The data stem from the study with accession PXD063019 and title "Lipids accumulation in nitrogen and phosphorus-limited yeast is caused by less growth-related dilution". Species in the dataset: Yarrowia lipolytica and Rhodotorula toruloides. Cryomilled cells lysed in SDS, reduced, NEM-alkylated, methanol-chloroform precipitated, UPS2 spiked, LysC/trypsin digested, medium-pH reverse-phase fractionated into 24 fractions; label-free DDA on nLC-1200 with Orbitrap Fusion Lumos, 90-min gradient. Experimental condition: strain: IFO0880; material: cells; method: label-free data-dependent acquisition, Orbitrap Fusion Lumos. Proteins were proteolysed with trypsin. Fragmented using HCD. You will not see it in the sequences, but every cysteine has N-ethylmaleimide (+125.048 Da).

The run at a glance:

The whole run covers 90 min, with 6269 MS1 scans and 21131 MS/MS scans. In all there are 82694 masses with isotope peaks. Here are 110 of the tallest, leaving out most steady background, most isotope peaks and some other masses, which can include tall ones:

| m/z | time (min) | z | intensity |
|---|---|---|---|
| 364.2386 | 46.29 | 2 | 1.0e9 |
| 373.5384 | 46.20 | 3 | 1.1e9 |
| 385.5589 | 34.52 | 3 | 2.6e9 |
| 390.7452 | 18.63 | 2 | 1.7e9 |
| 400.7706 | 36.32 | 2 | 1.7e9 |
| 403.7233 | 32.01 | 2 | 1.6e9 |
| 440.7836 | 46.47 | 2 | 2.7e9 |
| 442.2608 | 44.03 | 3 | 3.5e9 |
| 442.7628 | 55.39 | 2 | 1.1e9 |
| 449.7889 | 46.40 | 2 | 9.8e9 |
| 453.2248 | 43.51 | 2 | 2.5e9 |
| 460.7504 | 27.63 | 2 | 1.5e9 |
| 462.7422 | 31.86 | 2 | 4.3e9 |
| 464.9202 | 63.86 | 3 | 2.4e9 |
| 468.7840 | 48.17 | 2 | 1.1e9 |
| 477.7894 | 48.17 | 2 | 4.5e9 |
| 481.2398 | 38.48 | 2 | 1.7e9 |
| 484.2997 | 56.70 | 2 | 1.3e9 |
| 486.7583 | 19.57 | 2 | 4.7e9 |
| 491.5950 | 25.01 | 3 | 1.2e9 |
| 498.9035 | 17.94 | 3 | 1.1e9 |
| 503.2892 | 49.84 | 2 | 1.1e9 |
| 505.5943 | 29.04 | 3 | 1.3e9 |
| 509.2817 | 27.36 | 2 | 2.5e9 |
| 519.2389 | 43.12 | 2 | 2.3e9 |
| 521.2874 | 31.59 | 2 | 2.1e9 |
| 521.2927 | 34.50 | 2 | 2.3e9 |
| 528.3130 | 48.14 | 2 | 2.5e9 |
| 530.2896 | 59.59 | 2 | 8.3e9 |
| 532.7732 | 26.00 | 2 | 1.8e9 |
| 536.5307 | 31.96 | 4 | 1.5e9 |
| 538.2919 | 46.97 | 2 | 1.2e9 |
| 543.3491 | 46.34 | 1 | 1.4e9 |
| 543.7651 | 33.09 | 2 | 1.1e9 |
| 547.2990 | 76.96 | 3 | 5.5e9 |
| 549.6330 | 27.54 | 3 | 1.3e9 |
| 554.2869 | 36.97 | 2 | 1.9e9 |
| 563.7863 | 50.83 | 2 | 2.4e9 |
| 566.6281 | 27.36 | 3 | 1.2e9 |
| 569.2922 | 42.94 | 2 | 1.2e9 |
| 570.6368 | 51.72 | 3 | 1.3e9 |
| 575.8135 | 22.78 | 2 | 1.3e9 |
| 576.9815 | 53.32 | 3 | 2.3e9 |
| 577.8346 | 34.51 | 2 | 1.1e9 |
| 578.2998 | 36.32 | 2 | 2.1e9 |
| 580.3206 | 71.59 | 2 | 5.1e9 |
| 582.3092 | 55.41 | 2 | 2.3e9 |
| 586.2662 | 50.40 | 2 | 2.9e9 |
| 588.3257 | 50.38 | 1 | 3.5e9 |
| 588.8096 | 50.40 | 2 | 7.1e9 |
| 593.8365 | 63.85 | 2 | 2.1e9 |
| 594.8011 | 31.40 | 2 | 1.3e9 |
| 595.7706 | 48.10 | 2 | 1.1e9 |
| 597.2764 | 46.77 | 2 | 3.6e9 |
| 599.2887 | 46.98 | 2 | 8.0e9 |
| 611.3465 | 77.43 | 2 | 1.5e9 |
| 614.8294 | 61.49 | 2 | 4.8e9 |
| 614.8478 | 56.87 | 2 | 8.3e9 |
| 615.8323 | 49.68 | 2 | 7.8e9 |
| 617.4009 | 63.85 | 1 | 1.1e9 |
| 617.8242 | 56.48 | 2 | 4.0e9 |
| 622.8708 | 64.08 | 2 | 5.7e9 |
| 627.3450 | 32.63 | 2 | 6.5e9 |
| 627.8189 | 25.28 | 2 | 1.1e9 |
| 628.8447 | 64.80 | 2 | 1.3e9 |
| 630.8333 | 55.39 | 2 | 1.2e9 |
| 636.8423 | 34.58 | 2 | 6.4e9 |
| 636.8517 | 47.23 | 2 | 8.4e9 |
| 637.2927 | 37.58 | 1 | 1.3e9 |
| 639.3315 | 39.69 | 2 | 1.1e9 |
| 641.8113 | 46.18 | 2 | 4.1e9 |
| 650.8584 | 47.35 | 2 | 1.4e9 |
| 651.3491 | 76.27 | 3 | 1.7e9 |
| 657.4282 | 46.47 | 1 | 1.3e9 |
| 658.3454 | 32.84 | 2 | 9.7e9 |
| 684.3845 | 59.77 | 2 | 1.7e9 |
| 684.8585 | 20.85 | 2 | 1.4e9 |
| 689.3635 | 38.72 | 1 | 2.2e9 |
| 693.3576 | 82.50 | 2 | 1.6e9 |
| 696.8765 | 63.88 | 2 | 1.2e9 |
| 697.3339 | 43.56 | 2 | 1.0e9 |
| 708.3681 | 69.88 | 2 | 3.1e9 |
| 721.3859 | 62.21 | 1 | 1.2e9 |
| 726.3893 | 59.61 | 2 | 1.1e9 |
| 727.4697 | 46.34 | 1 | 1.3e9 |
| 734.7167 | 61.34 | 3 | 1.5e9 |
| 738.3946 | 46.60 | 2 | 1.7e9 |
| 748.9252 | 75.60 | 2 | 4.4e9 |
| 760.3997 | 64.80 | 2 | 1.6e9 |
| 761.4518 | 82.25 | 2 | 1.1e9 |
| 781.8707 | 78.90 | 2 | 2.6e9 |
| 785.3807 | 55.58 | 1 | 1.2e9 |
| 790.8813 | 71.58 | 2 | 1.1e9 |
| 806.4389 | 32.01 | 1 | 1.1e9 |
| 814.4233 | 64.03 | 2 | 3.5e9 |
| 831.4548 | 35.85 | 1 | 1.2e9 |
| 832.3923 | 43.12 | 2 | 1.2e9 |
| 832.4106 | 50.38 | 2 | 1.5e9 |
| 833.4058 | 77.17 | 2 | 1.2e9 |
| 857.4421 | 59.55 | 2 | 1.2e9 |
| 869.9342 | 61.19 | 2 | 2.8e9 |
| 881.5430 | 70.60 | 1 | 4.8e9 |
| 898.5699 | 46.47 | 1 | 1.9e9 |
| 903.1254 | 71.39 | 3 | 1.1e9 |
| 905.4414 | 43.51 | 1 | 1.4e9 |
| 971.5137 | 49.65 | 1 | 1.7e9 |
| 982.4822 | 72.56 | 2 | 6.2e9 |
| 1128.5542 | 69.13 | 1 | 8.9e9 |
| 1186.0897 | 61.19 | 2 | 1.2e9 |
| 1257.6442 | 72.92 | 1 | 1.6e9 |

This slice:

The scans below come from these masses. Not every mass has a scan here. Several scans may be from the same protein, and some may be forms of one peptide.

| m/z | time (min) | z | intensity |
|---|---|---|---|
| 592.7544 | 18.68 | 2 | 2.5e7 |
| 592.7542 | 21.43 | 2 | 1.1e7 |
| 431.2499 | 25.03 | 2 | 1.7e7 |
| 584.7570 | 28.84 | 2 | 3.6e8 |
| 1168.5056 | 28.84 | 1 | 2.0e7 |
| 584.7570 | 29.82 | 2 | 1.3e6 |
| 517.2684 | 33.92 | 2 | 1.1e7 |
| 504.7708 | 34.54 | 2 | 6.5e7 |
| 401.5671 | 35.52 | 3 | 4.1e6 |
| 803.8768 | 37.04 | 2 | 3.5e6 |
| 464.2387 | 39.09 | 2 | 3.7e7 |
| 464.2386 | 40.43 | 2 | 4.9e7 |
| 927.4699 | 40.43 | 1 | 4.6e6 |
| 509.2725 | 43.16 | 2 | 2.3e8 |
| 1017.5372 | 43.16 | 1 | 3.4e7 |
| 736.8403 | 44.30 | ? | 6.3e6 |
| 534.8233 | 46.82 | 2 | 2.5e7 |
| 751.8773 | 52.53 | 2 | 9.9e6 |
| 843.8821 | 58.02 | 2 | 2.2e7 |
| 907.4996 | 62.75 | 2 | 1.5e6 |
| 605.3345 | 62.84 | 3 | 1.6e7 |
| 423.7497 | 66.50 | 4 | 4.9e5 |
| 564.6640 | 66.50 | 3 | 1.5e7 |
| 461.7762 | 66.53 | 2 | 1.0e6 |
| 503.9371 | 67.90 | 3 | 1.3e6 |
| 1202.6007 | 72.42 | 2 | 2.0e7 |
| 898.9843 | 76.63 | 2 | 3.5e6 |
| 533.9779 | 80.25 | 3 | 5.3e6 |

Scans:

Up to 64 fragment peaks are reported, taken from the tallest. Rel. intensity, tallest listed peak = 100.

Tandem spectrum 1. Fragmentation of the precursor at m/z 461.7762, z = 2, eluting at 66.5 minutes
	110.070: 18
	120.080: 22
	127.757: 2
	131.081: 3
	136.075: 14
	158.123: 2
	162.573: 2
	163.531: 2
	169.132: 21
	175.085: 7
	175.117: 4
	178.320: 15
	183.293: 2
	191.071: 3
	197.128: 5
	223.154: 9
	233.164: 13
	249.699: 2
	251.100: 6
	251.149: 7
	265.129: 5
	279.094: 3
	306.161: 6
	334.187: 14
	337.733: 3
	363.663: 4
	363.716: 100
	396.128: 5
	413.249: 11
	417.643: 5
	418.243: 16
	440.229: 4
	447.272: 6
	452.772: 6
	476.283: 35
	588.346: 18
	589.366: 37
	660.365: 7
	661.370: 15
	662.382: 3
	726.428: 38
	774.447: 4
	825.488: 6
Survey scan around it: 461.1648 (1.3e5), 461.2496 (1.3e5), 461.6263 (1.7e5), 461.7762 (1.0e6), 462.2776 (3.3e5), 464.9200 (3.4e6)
Matched peaks: imm. H = 110.07, a2 = 169.13, y1 = 175.12, b2 = 197.13, internal HI-CO = 223.15, internal HI = 251.15, b3 = 334.19, y6²⁺ = 363.72, y7²⁺ = 413.25, b4 = 447.27, prec-H2O²⁺ = 452.77, y4 = 476.28, y5 = 589.37, y6 = 726.43, y7 = 825.49
Ranked matches:
* PVHILTSR	very high

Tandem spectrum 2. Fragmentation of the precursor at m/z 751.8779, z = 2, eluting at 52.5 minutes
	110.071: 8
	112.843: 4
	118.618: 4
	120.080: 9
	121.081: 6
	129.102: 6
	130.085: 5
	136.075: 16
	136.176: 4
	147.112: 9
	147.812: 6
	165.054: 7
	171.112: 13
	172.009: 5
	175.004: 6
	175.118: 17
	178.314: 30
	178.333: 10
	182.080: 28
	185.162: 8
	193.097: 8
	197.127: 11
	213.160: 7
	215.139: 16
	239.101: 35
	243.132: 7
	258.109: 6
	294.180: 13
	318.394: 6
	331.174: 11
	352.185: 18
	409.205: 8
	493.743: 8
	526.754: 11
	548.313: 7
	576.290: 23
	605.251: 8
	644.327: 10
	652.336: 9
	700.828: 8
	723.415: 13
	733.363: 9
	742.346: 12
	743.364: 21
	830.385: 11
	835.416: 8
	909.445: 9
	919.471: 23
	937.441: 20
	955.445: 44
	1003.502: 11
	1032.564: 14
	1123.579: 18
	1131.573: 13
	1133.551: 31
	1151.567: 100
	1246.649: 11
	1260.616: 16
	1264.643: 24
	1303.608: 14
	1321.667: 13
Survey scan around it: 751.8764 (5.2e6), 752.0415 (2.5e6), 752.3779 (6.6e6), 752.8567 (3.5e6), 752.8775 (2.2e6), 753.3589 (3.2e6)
Matched peaks: imm. Y = 136.08, internal LG = 171.11, y1 = 182.08, internal VL-CO = 185.16, internal PV = 197.13, internal VL = 213.16, a2 = 215.14, y2 = 239.10, b2 = 243.13, internal EQ = 258.11, y3 = 352.19, internal PDPV = 409.21, b9²⁺ = 526.75, b10²⁺ = 576.29, b12-H2O²⁺ = 652.34, b6 = 743.36, b8-H2O = 937.44, b8 = 955.45, y10 = 1131.57, b10-H2O = 1133.55, b10 = 1151.57, y11 = 1260.62, b11 = 1264.64, b12 = 1321.67
Ranked matches:
* ELEQSRPDPVLGY	very high

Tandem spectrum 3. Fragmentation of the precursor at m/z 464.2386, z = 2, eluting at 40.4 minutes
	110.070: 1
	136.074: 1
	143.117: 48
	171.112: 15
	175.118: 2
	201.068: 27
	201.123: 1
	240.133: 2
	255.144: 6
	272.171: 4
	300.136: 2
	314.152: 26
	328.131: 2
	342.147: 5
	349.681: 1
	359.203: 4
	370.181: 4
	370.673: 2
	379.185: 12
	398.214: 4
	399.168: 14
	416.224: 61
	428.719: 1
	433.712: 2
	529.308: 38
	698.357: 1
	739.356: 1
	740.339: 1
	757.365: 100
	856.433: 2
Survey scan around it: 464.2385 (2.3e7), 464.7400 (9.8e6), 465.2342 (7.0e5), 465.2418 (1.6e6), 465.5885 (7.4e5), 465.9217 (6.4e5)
Matched peaks: a2 = 143.12, b2 = 171.11, y1 = 175.12, y2-NH3 = 255.14, y2 = 272.17, internal VC-CO = 300.14, internal CL-CO = 314.15, internal VC = 328.13, internal CL = 342.15, y3 = 359.20, y6-H2O²⁺ = 370.18, y6-NH3²⁺ = 370.67, y6²⁺ = 379.19, y4-H2O = 398.21, b3 = 399.17, y4 = 416.22, y7²⁺ = 428.72, y5 = 529.31, y6-H2O = 739.36, y6-NH3 = 740.34, y6 = 757.37, y7 = 856.43
Ranked matches:
* AVCLGSPR	very high

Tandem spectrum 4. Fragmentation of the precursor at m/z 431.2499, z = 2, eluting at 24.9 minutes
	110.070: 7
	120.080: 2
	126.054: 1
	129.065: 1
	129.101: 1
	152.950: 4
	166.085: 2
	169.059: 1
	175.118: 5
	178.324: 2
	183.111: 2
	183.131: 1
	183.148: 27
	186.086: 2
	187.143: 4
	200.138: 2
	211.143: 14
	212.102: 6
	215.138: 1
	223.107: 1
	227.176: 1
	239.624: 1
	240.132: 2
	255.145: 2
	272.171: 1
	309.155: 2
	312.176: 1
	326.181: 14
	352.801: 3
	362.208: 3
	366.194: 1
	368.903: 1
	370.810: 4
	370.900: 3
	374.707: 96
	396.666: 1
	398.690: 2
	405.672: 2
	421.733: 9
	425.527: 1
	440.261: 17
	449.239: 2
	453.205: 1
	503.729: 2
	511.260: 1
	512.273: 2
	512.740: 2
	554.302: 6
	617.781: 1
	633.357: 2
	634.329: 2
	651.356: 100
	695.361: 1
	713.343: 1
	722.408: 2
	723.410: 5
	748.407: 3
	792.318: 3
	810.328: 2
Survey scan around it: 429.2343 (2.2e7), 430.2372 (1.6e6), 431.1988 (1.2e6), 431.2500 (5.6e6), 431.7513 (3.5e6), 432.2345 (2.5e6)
Matched peaks: y1 = 175.12, a2 = 183.15, b2 = 211.14, internal PN = 212.10, y2-NH3 = 255.15, y2 = 272.17, internal PPN = 309.16, y6²⁺ = 326.18, y7-NH3²⁺ = 366.19, y7²⁺ = 374.71, y4 = 440.26, y5 = 554.30, y6-NH3 = 634.33, y6 = 651.36, y7 = 748.41
Ranked matches:
* LPPNPAPR	very high

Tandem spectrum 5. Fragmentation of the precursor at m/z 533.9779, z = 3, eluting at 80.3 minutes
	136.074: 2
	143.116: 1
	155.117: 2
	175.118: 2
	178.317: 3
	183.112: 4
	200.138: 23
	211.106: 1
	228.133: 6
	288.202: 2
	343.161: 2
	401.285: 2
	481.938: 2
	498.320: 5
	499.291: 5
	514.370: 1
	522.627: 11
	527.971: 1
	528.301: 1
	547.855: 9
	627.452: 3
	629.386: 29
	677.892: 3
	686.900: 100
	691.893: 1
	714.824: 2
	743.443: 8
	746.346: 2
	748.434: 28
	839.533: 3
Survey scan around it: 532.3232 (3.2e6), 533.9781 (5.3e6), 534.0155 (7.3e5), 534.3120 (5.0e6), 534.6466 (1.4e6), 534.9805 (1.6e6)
Matched peaks: imm. Y = 136.07, y1 = 175.12, a2 = 200.14, b2-NH3 = 211.11, b2 = 228.13, y2 = 288.20, b3 = 343.16, y3 = 401.29, y8²⁺ = 498.32, y4 = 514.37, prec-H2O³⁺ = 527.97, prec-NH3³⁺ = 528.30, y9²⁺ = 547.86, y5 = 627.45, y10²⁺ = 629.39, y11-H2O²⁺ = 677.89, y11²⁺ = 686.90, y12²⁺ = 743.44, y7 = 839.53
Ranked matches:
* NLDYVRPDLLLLR	very high

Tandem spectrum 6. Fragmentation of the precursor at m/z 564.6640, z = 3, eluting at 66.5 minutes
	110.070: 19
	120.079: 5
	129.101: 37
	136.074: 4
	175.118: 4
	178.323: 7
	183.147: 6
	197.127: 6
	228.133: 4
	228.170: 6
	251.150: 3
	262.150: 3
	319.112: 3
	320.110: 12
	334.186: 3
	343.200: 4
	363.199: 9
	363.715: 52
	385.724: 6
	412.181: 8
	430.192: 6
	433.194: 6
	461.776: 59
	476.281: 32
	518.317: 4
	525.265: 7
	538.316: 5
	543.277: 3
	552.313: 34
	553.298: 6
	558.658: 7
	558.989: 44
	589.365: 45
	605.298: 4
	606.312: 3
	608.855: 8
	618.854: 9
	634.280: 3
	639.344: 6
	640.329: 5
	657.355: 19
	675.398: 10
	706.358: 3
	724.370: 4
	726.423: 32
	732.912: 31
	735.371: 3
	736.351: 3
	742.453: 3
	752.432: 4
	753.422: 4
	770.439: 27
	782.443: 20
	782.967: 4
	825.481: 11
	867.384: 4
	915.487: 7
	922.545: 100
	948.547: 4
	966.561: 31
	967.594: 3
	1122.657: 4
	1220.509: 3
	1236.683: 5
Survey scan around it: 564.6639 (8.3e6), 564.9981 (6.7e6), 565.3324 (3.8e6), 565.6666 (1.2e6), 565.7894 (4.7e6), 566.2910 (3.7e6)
Compared with scan 1, the neutral mass is about 769.43 Da heavier. The two peak together, so the shorter may have broken off the longer in the ion source. Recurring here: that scan's y1, y4, y5, y6 and y6²⁺. Shifted by that mass: scan 1's b2 to 966.56 (b9 here).
Matched peaks: imm. H = 110.07, y1 = 175.12, internal PV = 197.13, internal LN = 228.13, b2 = 228.17, internal HI = 251.15, y2 = 262.15, internal PVH = 334.19, b3 = 343.20, y3 = 363.20, y6²⁺ = 363.72, b7²⁺ = 385.72, internal DLNS = 430.19, y8²⁺ = 461.78, y4 = 476.28, y9²⁺ = 518.32, b10²⁺ = 552.31, b5-NH3 = 553.30, prec-H2O³⁺ = 558.66, prec-NH3³⁺ = 558.99, y5 = 589.37, b11²⁺ = 608.86, y11²⁺ = 618.85, b6-H2O = 639.34, b6-NH3 = 640.33, b6 = 657.36, y12²⁺ = 675.40, y6 = 726.42, y13²⁺ = 732.91, b7-H2O = 752.43, b7 = 770.44, y14²⁺ = 782.44, y8 = 922.55, b9-H2O = 948.55, b9 = 966.56, y10 = 1122.66
Ranked matches:
* KVDLNSIPVHILTSR	very high

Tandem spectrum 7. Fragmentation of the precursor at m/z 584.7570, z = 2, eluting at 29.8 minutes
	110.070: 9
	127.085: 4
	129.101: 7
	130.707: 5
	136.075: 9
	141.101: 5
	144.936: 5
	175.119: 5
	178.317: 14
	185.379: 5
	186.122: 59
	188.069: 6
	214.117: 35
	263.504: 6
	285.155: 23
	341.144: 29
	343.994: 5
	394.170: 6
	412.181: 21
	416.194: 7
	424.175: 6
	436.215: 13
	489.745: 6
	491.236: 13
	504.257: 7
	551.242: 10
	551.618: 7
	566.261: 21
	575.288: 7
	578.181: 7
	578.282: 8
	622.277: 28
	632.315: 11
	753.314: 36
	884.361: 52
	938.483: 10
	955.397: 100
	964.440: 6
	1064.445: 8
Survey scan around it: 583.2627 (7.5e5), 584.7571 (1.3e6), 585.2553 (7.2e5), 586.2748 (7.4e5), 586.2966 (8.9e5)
Matched peaks: y1 = 175.12, a2 = 186.12, b2 = 214.12, b3 = 285.16, b4 = 416.19, y4 = 436.22, y5 = 551.24, y6 = 622.28, y7 = 753.31, y8 = 884.36, y9 = 955.40
Ranked matches:
* NVAMMADSSSR	very high

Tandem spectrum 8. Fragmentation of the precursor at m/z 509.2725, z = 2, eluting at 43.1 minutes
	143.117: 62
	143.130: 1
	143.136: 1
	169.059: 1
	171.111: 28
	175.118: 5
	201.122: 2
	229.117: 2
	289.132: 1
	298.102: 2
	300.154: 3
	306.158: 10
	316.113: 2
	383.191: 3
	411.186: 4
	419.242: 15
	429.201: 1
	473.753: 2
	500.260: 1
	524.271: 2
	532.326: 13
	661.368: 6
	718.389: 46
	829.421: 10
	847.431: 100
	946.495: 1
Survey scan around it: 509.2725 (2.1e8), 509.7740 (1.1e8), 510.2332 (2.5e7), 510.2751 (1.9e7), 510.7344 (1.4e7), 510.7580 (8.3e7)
Matched peaks: a2 = 143.12, b2 = 171.11, y1 = 175.12, internal VE-CO = 201.12, internal VE = 229.12, y2-NH3 = 289.13, internal EGE-H2O = 298.10, b3 = 300.15, y2 = 306.16, internal EGE = 316.11, y3 = 419.24, y8²⁺ = 473.75, y4 = 532.33, y5 = 661.37, y6 = 718.39, y7-H2O = 829.42, y7 = 847.43, y8 = 946.50
Ranked matches:
* AVEGEIIMR	very high

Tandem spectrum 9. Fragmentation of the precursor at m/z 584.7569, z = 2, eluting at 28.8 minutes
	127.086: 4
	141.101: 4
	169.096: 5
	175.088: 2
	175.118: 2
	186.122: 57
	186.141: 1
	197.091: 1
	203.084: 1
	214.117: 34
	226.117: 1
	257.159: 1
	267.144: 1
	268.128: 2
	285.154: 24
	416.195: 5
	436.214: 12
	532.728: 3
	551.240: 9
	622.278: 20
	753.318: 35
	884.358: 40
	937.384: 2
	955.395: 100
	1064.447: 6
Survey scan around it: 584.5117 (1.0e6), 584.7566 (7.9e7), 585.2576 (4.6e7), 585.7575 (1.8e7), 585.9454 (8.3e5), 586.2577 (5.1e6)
The same precursor as scan 7. Shared peaks include scan 7's b4, y1, y4, y5, y6, y7, y8 and y9.
Matched peaks: internal AM-CO = 175.09, y1 = 175.12, a2 = 186.12, b2-NH3 = 197.09, internal AM = 203.08, b2 = 214.12, a3 = 257.16, b3-H2O = 267.14, b3-NH3 = 268.13, b3 = 285.15, b4 = 416.20, y4 = 436.21, y5 = 551.24, y6 = 622.28, y7 = 753.32, y8 = 884.36, y9-H2O = 937.38, y9 = 955.40
Ranked matches:
* NVAMMADSSSR	very high

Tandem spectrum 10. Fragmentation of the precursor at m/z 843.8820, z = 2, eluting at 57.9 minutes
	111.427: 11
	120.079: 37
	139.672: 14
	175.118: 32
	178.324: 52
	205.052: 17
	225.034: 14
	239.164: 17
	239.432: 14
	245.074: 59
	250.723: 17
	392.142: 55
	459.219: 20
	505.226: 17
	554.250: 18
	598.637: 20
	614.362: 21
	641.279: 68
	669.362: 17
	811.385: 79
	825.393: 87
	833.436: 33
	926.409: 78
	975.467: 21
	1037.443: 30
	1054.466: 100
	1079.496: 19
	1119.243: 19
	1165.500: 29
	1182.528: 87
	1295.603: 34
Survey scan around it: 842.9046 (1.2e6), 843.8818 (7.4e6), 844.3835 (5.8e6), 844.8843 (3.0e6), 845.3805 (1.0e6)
Matched peaks: imm. F = 120.08, y1 = 175.12, b2 = 245.07, b3 = 392.14, b4 = 505.23, y4 = 554.25, y5 = 641.28, y7 = 811.39, y8 = 926.41, y9-NH3 = 1037.44, y9 = 1054.47, y10-NH3 = 1165.50, y10 = 1182.53, y11 = 1295.60
Ranked matches:
* EDFLQQN(+0.98)GISTYDR	very high

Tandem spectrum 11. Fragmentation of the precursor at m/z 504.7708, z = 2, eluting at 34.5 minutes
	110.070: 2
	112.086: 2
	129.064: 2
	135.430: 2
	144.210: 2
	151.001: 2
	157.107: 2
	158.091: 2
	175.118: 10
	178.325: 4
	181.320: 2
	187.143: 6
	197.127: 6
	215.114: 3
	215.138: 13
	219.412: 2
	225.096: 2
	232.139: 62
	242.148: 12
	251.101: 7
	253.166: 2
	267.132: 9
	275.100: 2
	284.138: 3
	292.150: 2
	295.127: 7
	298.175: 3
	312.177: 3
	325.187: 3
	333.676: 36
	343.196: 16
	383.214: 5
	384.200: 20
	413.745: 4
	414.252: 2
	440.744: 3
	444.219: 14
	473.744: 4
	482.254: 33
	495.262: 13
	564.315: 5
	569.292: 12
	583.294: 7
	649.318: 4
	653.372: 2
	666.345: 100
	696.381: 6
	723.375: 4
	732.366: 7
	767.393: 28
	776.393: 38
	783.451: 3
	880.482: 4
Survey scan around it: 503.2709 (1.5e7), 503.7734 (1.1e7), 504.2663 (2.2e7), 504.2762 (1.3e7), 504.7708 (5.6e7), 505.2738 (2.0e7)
Matched peaks: imm. H = 110.07, imm. R-NH3 = 112.09, b2 = 129.06, y1-H2O = 157.11, y1-NH3 = 158.09, y1 = 175.12, internal IT-CO = 187.14, internal IT-H2O = 197.13, internal IT = 215.14, b3 = 242.15, internal PW = 284.14, y2 = 312.18, b4-H2O = 325.19, y5²⁺ = 333.68, b4 = 343.20, y3 = 383.21, y6²⁺ = 384.20, y7²⁺ = 440.74, y4 = 569.29, y5-NH3 = 649.32, y5 = 666.35, y6 = 767.39, y7 = 880.48
Ranked matches:
* GAITPWAHR	very high

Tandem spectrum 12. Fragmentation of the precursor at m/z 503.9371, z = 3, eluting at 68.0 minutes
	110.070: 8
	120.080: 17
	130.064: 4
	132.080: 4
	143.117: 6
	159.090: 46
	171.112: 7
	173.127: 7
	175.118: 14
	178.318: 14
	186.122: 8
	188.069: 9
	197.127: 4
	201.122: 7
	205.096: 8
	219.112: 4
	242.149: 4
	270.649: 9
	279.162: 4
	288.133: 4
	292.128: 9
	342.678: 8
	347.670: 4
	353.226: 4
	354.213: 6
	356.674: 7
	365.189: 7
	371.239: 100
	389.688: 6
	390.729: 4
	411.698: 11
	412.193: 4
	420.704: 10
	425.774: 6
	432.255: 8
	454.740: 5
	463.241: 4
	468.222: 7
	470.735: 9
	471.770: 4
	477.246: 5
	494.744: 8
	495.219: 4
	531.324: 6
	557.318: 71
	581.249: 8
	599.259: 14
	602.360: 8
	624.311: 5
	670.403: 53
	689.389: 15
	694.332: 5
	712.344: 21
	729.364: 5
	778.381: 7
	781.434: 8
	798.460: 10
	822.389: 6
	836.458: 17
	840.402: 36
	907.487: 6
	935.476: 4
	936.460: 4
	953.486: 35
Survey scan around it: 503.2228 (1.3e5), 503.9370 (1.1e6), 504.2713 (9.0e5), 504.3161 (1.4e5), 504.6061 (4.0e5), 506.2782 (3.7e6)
Matched peaks: imm. H = 110.07, imm. W = 159.09, y1 = 175.12, y3²⁺ = 186.12, internal PV = 197.13, internal LQ = 242.15, y4-NH3²⁺ = 270.65, y4²⁺ = 279.16, b6-H2O²⁺ = 347.67, y3-H2O = 353.23, y3-NH3 = 354.21, b6²⁺ = 356.67, y3 = 371.24, b7-H2O²⁺ = 411.70, b7-NH3²⁺ = 412.19, b7²⁺ = 420.70, b4 = 468.22, b8²⁺ = 477.25, y4 = 557.32, b5-H2O = 581.25, b5 = 599.26, y5 = 670.40, b6-H2O = 694.33, b6 = 712.34, y6-NH3 = 781.43, y6 = 798.46, b7-H2O = 822.39, b7 = 840.40, b8-H2O = 935.48, b8-NH3 = 936.46, b8 = 953.49
Ranked matches:
* TQHTMLQLWPVR	very high

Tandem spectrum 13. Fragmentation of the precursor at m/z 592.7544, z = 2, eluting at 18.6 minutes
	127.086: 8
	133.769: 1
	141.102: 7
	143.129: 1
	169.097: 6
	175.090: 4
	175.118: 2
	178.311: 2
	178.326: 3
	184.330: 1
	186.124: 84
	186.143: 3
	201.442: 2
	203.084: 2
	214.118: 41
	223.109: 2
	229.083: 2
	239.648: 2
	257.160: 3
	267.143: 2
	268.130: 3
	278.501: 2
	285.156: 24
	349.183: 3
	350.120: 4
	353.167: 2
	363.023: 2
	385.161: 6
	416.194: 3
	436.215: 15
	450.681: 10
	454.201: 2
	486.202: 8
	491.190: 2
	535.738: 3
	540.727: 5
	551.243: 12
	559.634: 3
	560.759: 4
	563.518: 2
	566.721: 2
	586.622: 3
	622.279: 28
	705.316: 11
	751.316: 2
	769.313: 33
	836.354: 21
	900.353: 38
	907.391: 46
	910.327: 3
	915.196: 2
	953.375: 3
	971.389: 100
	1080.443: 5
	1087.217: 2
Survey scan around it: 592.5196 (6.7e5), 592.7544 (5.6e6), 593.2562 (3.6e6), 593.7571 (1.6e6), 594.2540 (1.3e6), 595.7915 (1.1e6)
Compared with scan 7, this peptide measures about 15.99 Da heavier. Shared peaks include scan 7's b2, b3, b4, y1, y4, y5 and y6. Moved by the same mass: scan 7's y7 to 769.31, y8 to 900.35, y9 to 971.39.
Matched peaks: internal AM-CO = 175.09, y1 = 175.12, a2 = 186.12, internal AM = 203.08, b2 = 214.12, a3 = 257.16, b3-H2O = 267.14, b3-NH3 = 268.13, b3 = 285.16, y3 = 349.18, internal AMM(+15.99) = 350.12, y7²⁺ = 385.16, b4 = 416.19, y4 = 436.22, y8²⁺ = 450.68, y9-CH4SO²⁺ = 454.20, y9²⁺ = 486.20, y10²⁺ = 535.74, y5 = 551.24, prec-CH4SO²⁺ = 560.76, y6 = 622.28, y7-CH4SO = 705.32, y7 = 769.31, y8-CH4SO = 836.35, y8 = 900.35, y9-CH4SO = 907.39, y9-H2O = 953.38, y9 = 971.39
Ranked matches:
* NVAMM(+15.99)ADSSSR	very high

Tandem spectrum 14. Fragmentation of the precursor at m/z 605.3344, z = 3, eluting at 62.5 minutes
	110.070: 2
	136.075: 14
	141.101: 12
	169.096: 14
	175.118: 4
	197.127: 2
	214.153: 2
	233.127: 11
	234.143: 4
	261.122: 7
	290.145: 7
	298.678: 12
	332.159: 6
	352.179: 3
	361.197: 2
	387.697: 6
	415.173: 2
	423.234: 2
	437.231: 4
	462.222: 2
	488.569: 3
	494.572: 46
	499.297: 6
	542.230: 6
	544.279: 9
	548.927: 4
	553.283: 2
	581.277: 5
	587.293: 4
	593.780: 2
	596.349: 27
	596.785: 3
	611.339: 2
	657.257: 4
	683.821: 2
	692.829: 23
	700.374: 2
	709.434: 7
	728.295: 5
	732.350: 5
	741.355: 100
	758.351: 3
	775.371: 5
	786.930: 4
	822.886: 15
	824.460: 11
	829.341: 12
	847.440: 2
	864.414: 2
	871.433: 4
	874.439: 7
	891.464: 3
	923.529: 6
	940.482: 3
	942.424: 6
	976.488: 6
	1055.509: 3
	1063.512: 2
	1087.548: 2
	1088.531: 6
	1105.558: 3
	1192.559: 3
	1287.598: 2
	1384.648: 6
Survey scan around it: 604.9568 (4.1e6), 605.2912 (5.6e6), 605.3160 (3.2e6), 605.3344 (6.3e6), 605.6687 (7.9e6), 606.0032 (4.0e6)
Matched peaks: imm. H = 110.07, y1 = 175.12, a2 = 214.15, y5²⁺ = 298.68, b7-H2O²⁺ = 352.18, b8-H2O²⁺ = 387.70, b9-H2O²⁺ = 437.23, y4 = 499.30, b11-H2O²⁺ = 544.28, b11²⁺ = 553.28, y5 = 596.35, y13-NH3²⁺ = 700.37, y6 = 709.43, b8-NH3 = 775.37, y15²⁺ = 786.93, y7 = 824.46, b9-NH3 = 874.44, b9 = 891.46, y8 = 923.53, b11-H2O = 1087.55, b11-NH3 = 1088.53, b11 = 1105.56
Ranked matches:
* QLGVAHDAVVDLPPNLR	high
Apparently also in the isolation window: APYPPTMLLTADHDDR, charge 3, m/z 604.96; its peaks: b2 = 169.10, y2 = 290.15, b3 = 332.16, y4 = 542.23, y5 = 657.26, y6 = 728.30, b7 = 758.35, y7 = 829.34, b8 = 871.43, y8 = 942.42, y9 = 1055.51, y11 = 1287.60, y12 = 1384.65

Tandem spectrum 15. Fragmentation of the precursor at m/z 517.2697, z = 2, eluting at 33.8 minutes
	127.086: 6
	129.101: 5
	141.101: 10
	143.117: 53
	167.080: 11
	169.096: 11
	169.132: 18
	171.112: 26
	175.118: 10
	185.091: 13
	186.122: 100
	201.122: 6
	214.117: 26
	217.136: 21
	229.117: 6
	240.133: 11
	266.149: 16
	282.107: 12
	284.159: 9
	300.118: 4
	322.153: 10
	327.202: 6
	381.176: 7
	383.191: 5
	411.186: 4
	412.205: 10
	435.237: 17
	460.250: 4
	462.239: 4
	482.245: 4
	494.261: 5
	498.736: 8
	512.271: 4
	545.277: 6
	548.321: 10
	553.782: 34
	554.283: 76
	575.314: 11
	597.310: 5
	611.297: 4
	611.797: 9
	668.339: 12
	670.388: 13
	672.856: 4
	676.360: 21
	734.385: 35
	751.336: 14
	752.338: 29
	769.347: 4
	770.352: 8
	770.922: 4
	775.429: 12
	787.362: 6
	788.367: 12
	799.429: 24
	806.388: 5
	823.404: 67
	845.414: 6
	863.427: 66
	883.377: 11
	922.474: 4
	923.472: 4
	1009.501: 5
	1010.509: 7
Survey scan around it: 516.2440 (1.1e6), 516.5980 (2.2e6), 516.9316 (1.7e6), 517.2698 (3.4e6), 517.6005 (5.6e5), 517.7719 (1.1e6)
Against scan 8, this peptide measures about 15.99 Da heavier. Shared peaks include scan 8's b2 and y1. Moved by the same mass: scan 8's y2 to 322.15, y3 to 435.24, y4 to 548.32, y6 to 734.39, y7 to 863.43.
Matched peaks: a2 = 143.12, b2 = 171.11, y1 = 175.12, y4-NH3²⁺ = 266.15, y2 = 322.15, y3 = 435.24, y4 = 548.32, y6-CH4SO = 670.39, y6 = 734.39, y7-CH4SO = 799.43, y7-H2O = 845.41, y7 = 863.43
Ranked matches:
* AVEGEIIM(+15.99)R	very high
Apparently also in the isolation window: NVLDPSVPEHQANK, charge 3, m/z 516.60; its peaks: b2 = 214.12, b3 = 327.20, y4 = 460.25, y5 = 597.31, y7 = 823.40, y8 = 922.47, y9 = 1009.50

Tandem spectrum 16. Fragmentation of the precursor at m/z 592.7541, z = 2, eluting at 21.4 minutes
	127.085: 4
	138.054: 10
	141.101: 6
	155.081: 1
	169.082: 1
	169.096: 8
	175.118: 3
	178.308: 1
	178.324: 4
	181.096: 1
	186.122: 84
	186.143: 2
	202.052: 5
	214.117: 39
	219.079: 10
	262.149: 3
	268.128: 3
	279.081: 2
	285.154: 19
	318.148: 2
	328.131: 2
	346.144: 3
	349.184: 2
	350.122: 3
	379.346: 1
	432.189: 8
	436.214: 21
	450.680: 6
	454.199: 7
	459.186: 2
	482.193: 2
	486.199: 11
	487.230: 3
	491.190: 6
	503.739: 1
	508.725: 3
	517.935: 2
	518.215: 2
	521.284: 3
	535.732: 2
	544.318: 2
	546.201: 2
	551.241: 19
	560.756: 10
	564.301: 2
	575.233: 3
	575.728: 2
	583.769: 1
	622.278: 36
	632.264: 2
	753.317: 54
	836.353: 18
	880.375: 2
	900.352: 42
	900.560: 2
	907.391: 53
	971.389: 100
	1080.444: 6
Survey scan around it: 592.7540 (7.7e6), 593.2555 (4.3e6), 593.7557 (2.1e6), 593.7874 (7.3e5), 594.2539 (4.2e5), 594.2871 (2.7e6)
Same precursor as scan 13, but 3 min later. A modification may sit on another residue here, which would move the fragments between the two sites. The peaks in common include that scan's y4, y5, y6, y8, y8²⁺, y9, y9²⁺ and y10²⁺.
Matched peaks: y1 = 175.12, a2 = 186.12, b2 = 214.12, internal AM(+15.99) = 219.08, y2 = 262.15, b3-NH3 = 268.13, internal M(+15.99)M = 279.08, b3 = 285.15, internal VAM(+15.99) = 318.15, y3 = 349.18, internal AM(+15.99)M = 350.12, b4 = 432.19, y4 = 436.21, y8²⁺ = 450.68, y9-CH4SO²⁺ = 454.20, y9²⁺ = 486.20, y10²⁺ = 535.73, b5-NH3 = 546.20, y5 = 551.24, prec-CH4SO²⁺ = 560.76, y6 = 622.28, y7 = 753.32, y8-CH4SO = 836.35, y8 = 900.35, y9-CH4SO = 907.39, y9 = 971.39
Ranked matches:
* NVAM(+15.99)MADSSSR	very high

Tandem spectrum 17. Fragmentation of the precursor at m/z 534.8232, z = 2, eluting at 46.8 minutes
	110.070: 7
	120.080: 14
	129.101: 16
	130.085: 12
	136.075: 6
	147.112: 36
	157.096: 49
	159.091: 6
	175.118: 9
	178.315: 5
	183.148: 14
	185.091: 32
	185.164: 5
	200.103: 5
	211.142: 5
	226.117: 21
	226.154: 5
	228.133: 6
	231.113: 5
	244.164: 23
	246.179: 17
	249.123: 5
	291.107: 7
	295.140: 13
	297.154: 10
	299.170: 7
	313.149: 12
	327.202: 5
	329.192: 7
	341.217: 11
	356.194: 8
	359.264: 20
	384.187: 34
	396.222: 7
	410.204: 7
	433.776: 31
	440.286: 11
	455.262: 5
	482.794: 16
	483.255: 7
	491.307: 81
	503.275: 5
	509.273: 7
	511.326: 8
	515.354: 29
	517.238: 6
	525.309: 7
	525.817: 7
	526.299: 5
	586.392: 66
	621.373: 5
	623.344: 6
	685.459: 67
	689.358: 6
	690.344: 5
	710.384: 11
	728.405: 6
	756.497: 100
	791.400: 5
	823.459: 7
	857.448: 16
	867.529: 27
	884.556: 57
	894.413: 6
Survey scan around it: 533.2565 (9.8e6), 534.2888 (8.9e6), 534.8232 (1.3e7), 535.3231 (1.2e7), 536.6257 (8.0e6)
Matched peaks: y1-H2O = 129.10, y1-NH3 = 130.09, y1 = 147.11, a2 = 157.10, b2 = 185.09, internal QA = 200.10, internal PQ = 226.12, internal VAG = 228.13, y2 = 246.18, b3-H2O = 295.14, internal PQA = 297.15, internal QAV = 299.17, b3 = 313.15, internal VAGV = 327.20, internal AGVL = 341.22, a4 = 356.19, y3 = 359.26, b4 = 384.19, internal PQAV = 396.22, a5 = 455.26, y10-NH3²⁺ = 482.79, b5 = 483.26, y10²⁺ = 491.31, y5 = 515.35, prec-H2O²⁺ = 525.82, y6 = 586.39, y7 = 685.46, b8 = 710.38, y8 = 756.50, b9 = 823.46, y9-NH3 = 867.53, y9 = 884.56
Ranked matches:
* SPQAVAGVLVK	very high

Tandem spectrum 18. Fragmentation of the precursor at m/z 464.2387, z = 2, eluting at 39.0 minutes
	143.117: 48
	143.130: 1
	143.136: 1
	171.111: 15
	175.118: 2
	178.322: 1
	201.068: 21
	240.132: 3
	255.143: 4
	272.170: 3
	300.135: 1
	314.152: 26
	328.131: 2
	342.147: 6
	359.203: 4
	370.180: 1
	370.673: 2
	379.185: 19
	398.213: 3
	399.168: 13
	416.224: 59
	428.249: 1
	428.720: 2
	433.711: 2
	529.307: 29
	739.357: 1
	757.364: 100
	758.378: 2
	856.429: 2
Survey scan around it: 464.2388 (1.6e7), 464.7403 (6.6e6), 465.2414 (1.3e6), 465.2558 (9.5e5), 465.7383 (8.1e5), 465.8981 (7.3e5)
Same precursor as scan 3. Shared peaks include that scan's y2, y3, y4, y5, y6, y6²⁺, y7 and y7²⁺.
Matched peaks: a2 = 143.12, b2 = 171.11, y1 = 175.12, y2-NH3 = 255.14, y2 = 272.17, internal VC-CO = 300.14, internal CL-CO = 314.15, internal VC = 328.13, internal CL = 342.15, y3 = 359.20, y6-H2O²⁺ = 370.18, y6-NH3²⁺ = 370.67, y6²⁺ = 379.19, y4-H2O = 398.21, b3 = 399.17, y4 = 416.22, y7²⁺ = 428.72, y5 = 529.31, y6-H2O = 739.36, y6 = 757.36, y7 = 856.43
Ranked matches:
* AVCLGSPR	very high

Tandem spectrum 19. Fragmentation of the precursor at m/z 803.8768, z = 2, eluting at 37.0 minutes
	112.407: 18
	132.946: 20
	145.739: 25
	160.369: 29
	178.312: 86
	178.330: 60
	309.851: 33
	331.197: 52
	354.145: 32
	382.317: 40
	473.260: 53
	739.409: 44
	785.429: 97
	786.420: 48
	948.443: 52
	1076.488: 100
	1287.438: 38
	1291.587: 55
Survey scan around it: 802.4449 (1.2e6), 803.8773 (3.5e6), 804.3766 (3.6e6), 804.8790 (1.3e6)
Matched peaks: y10 = 948.44, y12 = 1076.49, y14 = 1291.59
Ranked matches:
* MALSQGASSAGGGDLER	low

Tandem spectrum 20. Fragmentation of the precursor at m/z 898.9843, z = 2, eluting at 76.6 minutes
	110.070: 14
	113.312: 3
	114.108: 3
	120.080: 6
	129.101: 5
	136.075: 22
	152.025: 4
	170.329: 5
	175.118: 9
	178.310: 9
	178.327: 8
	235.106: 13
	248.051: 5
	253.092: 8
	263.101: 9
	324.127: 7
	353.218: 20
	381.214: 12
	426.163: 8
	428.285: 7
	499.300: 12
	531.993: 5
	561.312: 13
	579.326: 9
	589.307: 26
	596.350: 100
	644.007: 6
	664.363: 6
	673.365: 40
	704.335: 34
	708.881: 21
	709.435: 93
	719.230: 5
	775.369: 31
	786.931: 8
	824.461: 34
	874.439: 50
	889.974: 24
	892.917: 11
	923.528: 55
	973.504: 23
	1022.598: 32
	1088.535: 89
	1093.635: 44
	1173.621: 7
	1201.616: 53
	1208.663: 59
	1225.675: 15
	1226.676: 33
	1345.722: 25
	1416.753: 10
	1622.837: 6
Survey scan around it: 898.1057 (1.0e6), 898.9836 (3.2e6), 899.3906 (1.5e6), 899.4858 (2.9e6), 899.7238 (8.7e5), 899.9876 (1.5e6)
Compared with scan 14, this peptide measures about 17.03 Da lighter. Recurring here: that scan's y1, y4, y5, y6, y7, y8 and y15²⁺. Shifted by that mass: scan 14's b9 to 874.44, b11 to 1088.54.
Matched peaks: imm. H = 110.07, y1 = 175.12, internal HD = 253.09, internal AHD = 324.13, a4 = 353.22, b4 = 381.21, y4 = 499.30, a6 = 561.31, y5-NH3 = 579.33, b6 = 589.31, y5 = 596.35, y12-H2O²⁺ = 664.36, y12²⁺ = 673.37, b7 = 704.34, y13²⁺ = 708.88, y6 = 709.44, b8 = 775.37, y15²⁺ = 786.93, y7 = 824.46, b9 = 874.44, prec-H2O²⁺ = 889.97, y8 = 923.53, b10 = 973.50, y9 = 1022.60, b11 = 1088.54, y10 = 1093.64, a12 = 1173.62, b12 = 1201.62, y11 = 1208.66, y12 = 1345.72, y13 = 1416.75, b16 = 1622.84
Ranked matches:
* (-17.03)-QLGVAHDAVVDLPPNLR	very high

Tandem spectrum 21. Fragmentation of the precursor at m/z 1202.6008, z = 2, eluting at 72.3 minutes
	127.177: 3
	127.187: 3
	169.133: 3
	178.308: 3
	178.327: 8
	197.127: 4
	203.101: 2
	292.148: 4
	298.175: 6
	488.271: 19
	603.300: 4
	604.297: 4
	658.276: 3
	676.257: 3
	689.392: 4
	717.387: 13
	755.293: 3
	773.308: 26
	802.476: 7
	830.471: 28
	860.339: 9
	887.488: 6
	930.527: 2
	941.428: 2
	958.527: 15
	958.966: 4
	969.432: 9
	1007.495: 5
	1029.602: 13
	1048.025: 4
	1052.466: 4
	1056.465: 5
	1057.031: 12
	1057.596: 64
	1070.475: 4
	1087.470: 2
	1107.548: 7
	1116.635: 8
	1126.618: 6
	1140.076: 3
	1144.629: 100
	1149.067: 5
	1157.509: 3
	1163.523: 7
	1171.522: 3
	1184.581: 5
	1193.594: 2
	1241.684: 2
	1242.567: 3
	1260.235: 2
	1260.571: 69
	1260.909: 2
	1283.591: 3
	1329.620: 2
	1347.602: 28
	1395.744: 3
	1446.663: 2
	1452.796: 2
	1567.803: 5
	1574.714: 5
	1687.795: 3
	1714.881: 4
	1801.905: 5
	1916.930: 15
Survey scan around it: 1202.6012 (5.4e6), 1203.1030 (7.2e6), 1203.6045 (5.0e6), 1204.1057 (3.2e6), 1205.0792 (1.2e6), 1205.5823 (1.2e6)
Matched peaks: internal PV-CO = 169.13, internal PV = 197.13, internal TT = 203.10, y3 = 292.15, internal PVT = 298.18, y5 = 488.27, y6 = 603.30, b6 = 604.30, a7 = 689.39, b7 = 717.39, a8 = 802.48, b8 = 830.47, b9 = 887.49, b10 = 958.53, b20²⁺ = 958.97, b21²⁺ = 1007.50, a11 = 1029.60, b22-H2O²⁺ = 1048.03, b22²⁺ = 1057.03, b11 = 1057.60, b23²⁺ = 1107.55, a12 = 1116.64, b12-H2O = 1126.62, b12 = 1144.63, b24-H2O²⁺ = 1149.07, y12 = 1163.52, prec-H2O²⁺ = 1193.59, b13 = 1241.68, y13-H2O = 1242.57, y13 = 1260.57, y14 = 1347.60, b15 = 1395.74, y15 = 1446.66, b16 = 1452.80, b17 = 1567.80, y17 = 1574.71, y18 = 1687.80, b18 = 1714.88, b19 = 1801.91, b20 = 1916.93
Ranked matches:
* RTGSTTIIGAVSPPGGDFSDPVTTA	very high

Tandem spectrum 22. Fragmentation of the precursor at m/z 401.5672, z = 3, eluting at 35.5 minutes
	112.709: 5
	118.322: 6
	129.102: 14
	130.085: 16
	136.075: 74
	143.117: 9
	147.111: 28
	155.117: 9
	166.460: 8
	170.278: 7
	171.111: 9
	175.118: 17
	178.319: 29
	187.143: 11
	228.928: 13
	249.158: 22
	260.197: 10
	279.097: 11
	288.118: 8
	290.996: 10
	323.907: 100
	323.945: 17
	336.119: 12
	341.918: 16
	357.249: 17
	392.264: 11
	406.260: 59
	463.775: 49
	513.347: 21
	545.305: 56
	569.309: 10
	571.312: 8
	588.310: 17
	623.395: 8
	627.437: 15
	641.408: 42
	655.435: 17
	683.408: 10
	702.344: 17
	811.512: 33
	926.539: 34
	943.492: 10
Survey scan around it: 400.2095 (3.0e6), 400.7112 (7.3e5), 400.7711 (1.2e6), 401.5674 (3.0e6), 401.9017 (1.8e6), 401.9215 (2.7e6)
Matched peaks: y1-H2O = 129.10, y1-NH3 = 130.09, imm. Y = 136.08, internal GI-CO = 143.12, y1 = 147.11, internal GI = 171.11, a2 = 249.16, y2 = 260.20, internal YD = 279.10, internal YDG = 336.12, y3 = 357.25, y7²⁺ = 406.26, y8²⁺ = 463.78, y4 = 513.35, y9²⁺ = 545.31, y5 = 641.41, y7 = 811.51, y8 = 926.54, b8 = 943.49
Ranked matches:
* IYDGIQRPLK	very high

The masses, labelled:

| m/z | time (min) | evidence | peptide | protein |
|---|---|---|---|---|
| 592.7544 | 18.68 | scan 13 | NVAMM(+15.99)ADSSSR | V-type proton ATPase catalytic subunit A (A0A0K3CE16) |
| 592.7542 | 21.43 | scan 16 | NVAM(+15.99)MADSSSR | V-type proton ATPase catalytic subunit A (A0A0K3CE16) |
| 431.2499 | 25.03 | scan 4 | LPPNPAPR | BY PROTMAP: gi|342319468|gb|EGU11416.1| Anaphase promoting complex subunit 1 [Rhodotorula glutinis ATCC 204091] (A0A0K3CPK3) |
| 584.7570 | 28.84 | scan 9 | NVAMMADSSSR | V-type proton ATPase catalytic subunit A (A0A0K3CE16) |
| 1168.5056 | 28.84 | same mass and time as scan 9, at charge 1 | NVAMMADSSSR | V-type proton ATPase catalytic subunit A (A0A0K3CE16) |
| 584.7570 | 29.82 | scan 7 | NVAMMADSSSR | V-type proton ATPase catalytic subunit A (A0A0K3CE16) |
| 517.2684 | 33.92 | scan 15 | AVEGEIIM(+15.99)R | BY PROTMAP: gi|472585968|gb|EMS23510.1| mitochondrial small subunit ribosomal protein S28 [Rhodosporidium toruloides NP11] gi|647395634|emb|CDR37213.1| RHTO0S02e12090g1_1 [Rhodosporidium toruloides] (A0A0K3CAI3) |
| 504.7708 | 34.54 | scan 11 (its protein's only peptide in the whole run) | GAITPWAHR | non-specific serine/threonine protein kinase (A0A0K3CAX0) (rests on one peptide) |
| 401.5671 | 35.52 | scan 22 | IYDGIQRPLK | V-type proton ATPase catalytic subunit A (A0A0K3CE16) |
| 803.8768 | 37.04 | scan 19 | MALSQGASSAGGGDLER (uncertain) | BY PROTMAP: gi|342319468|gb|EGU11416.1| Anaphase promoting complex subunit 1 [Rhodotorula glutinis ATCC 204091] (A0A0K3CPK3), if the peptide is right |
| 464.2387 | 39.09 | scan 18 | AVCLGSPR | V-type proton ATPase catalytic subunit A (A0A0K3CE16) |
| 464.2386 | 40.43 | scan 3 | AVCLGSPR | V-type proton ATPase catalytic subunit A (A0A0K3CE16) |
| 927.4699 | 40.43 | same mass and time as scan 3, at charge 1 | AVCLGSPR | V-type proton ATPase catalytic subunit A (A0A0K3CE16) |
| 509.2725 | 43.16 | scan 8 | AVEGEIIMR | BY PROTMAP: gi|472585968|gb|EMS23510.1| mitochondrial small subunit ribosomal protein S28 [Rhodosporidium toruloides NP11] gi|647395634|emb|CDR37213.1| RHTO0S02e12090g1_1 [Rhodosporidium toruloides] (A0A0K3CAI3) |
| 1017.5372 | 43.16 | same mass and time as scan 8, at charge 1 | AVEGEIIMR | BY PROTMAP: gi|472585968|gb|EMS23510.1| mitochondrial small subunit ribosomal protein S28 [Rhodosporidium toruloides NP11] gi|647395634|emb|CDR37213.1| RHTO0S02e12090g1_1 [Rhodosporidium toruloides] (A0A0K3CAI3) |
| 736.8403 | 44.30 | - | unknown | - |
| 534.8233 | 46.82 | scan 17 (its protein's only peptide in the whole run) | SPQAVAGVLVK | BY PROTMAP: gi|472582346|gb|EMS20038.1| cytosolic Fe-S cluster assembly factor NAR1 [Rhodosporidium toruloides NP11] gi|647400251|emb|CDR45544.1| RHTO0S11e01816g1_1 [Rhodosporidium toruloides] (A0A0K3CAS8) (rests on one peptide) |
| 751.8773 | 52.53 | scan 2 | ELEQSRPDPVLGY | BY PROTMAP: gi|472585968|gb|EMS23510.1| mitochondrial small subunit ribosomal protein S28 [Rhodosporidium toruloides NP11] gi|647395634|emb|CDR37213.1| RHTO0S02e12090g1_1 [Rhodosporidium toruloides] (A0A0K3CAI3) |
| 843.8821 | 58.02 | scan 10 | EDFLQQN(+0.98)GISTYDR | V-type proton ATPase catalytic subunit A (A0A0K3CE16) |
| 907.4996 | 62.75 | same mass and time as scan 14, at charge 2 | QLGVAHDAVVDLPPNLR | BY PROTMAP: gi|342319468|gb|EGU11416.1| Anaphase promoting complex subunit 1 [Rhodotorula glutinis ATCC 204091] (A0A0K3CPK3) |
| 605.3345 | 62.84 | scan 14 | QLGVAHDAVVDLPPNLR | BY PROTMAP: gi|342319468|gb|EGU11416.1| Anaphase promoting complex subunit 1 [Rhodotorula glutinis ATCC 204091] (A0A0K3CPK3) |
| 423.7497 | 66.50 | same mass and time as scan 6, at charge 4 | KVDLNSIPVHILTSR | BY PROTMAP: gi|472584660|gb|EMS22246.1| BUD22 family protein [Rhodosporidium toruloides NP11] gi|647399234|emb|CDR43799.1| RHTO0S08e05886g1_1 [Rhodosporidium toruloides] (A0A0K3CIN3) |
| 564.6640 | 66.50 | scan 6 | KVDLNSIPVHILTSR | BY PROTMAP: gi|472584660|gb|EMS22246.1| BUD22 family protein [Rhodosporidium toruloides NP11] gi|647399234|emb|CDR43799.1| RHTO0S08e05886g1_1 [Rhodosporidium toruloides] (A0A0K3CIN3) |
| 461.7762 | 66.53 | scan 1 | PVHILTSR | BY PROTMAP: gi|472584660|gb|EMS22246.1| BUD22 family protein [Rhodosporidium toruloides NP11] gi|647399234|emb|CDR43799.1| RHTO0S08e05886g1_1 [Rhodosporidium toruloides] (A0A0K3CIN3) |
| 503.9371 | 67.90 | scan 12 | TQHTMLQLWPVR | V-type proton ATPase catalytic subunit A (A0A0K3CE16) |
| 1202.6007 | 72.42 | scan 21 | RTGSTTIIGAVSPPGGDFSDPVTTA | V-type proton ATPase catalytic subunit A (A0A0K3CE16) |
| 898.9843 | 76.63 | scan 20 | (-17.03)-QLGVAHDAVVDLPPNLR | BY PROTMAP: gi|342319468|gb|EGU11416.1| Anaphase promoting complex subunit 1 [Rhodotorula glutinis ATCC 204091] (A0A0K3CPK3) |
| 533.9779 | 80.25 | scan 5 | NLDYVRPDLLLLR | BY PROTMAP: gi|342319468|gb|EGU11416.1| Anaphase promoting complex subunit 1 [Rhodotorula glutinis ATCC 204091] (A0A0K3CPK3) |

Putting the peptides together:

- Scans 1 and 6: 2 peptides of BY PROTMAP: gi|472584660|gb|EMS22246.1| BUD22 family protein [Rhodosporidium toruloides NP11] gi|647399234|emb|CDR43799.1| RHTO0S08e05886g1_1 [Rhodosporidium toruloides] (FGENESH: predicted gene_5.497, A0A0K3CIN3). These scans cover residues 99-113 of its 596 residues.
- Scans 2, 8 and 15: 2 peptides of BY PROTMAP: gi|472585968|gb|EMS23510.1| mitochondrial small subunit ribosomal protein S28 [Rhodosporidium toruloides NP11] gi|647395634|emb|CDR37213.1| RHTO0S02e12090g1_1 [Rhodosporidium toruloides] (FGENESH: predicted gene_5.165, A0A0K3CAI3). These scans cover residues 75-87 and 316-324 of its 337 residues.
- Scans 3, 7, 9, 10, 12, 13, 16, 18, 21 and 22: 6 peptides of V-type proton ATPase catalytic subunit A (FGENESH: predicted gene_7.230, A0A0K3CE16). These scans cover residues 103-112, 206-217, 348-358, 397-429 and 522-535 of its 631 residues.
- Scans 4, 5, 14 and 20: 3 peptides of BY PROTMAP: gi|342319468|gb|EGU11416.1| Anaphase promoting complex subunit 1 [Rhodotorula glutinis ATCC 204091] (FGENESH: predicted gene_13.71, A0A0K3CPK3). These scans cover residues 24-31, 86-102 and 1514-1526 of its 2117 residues. Scan 19 may belong here too.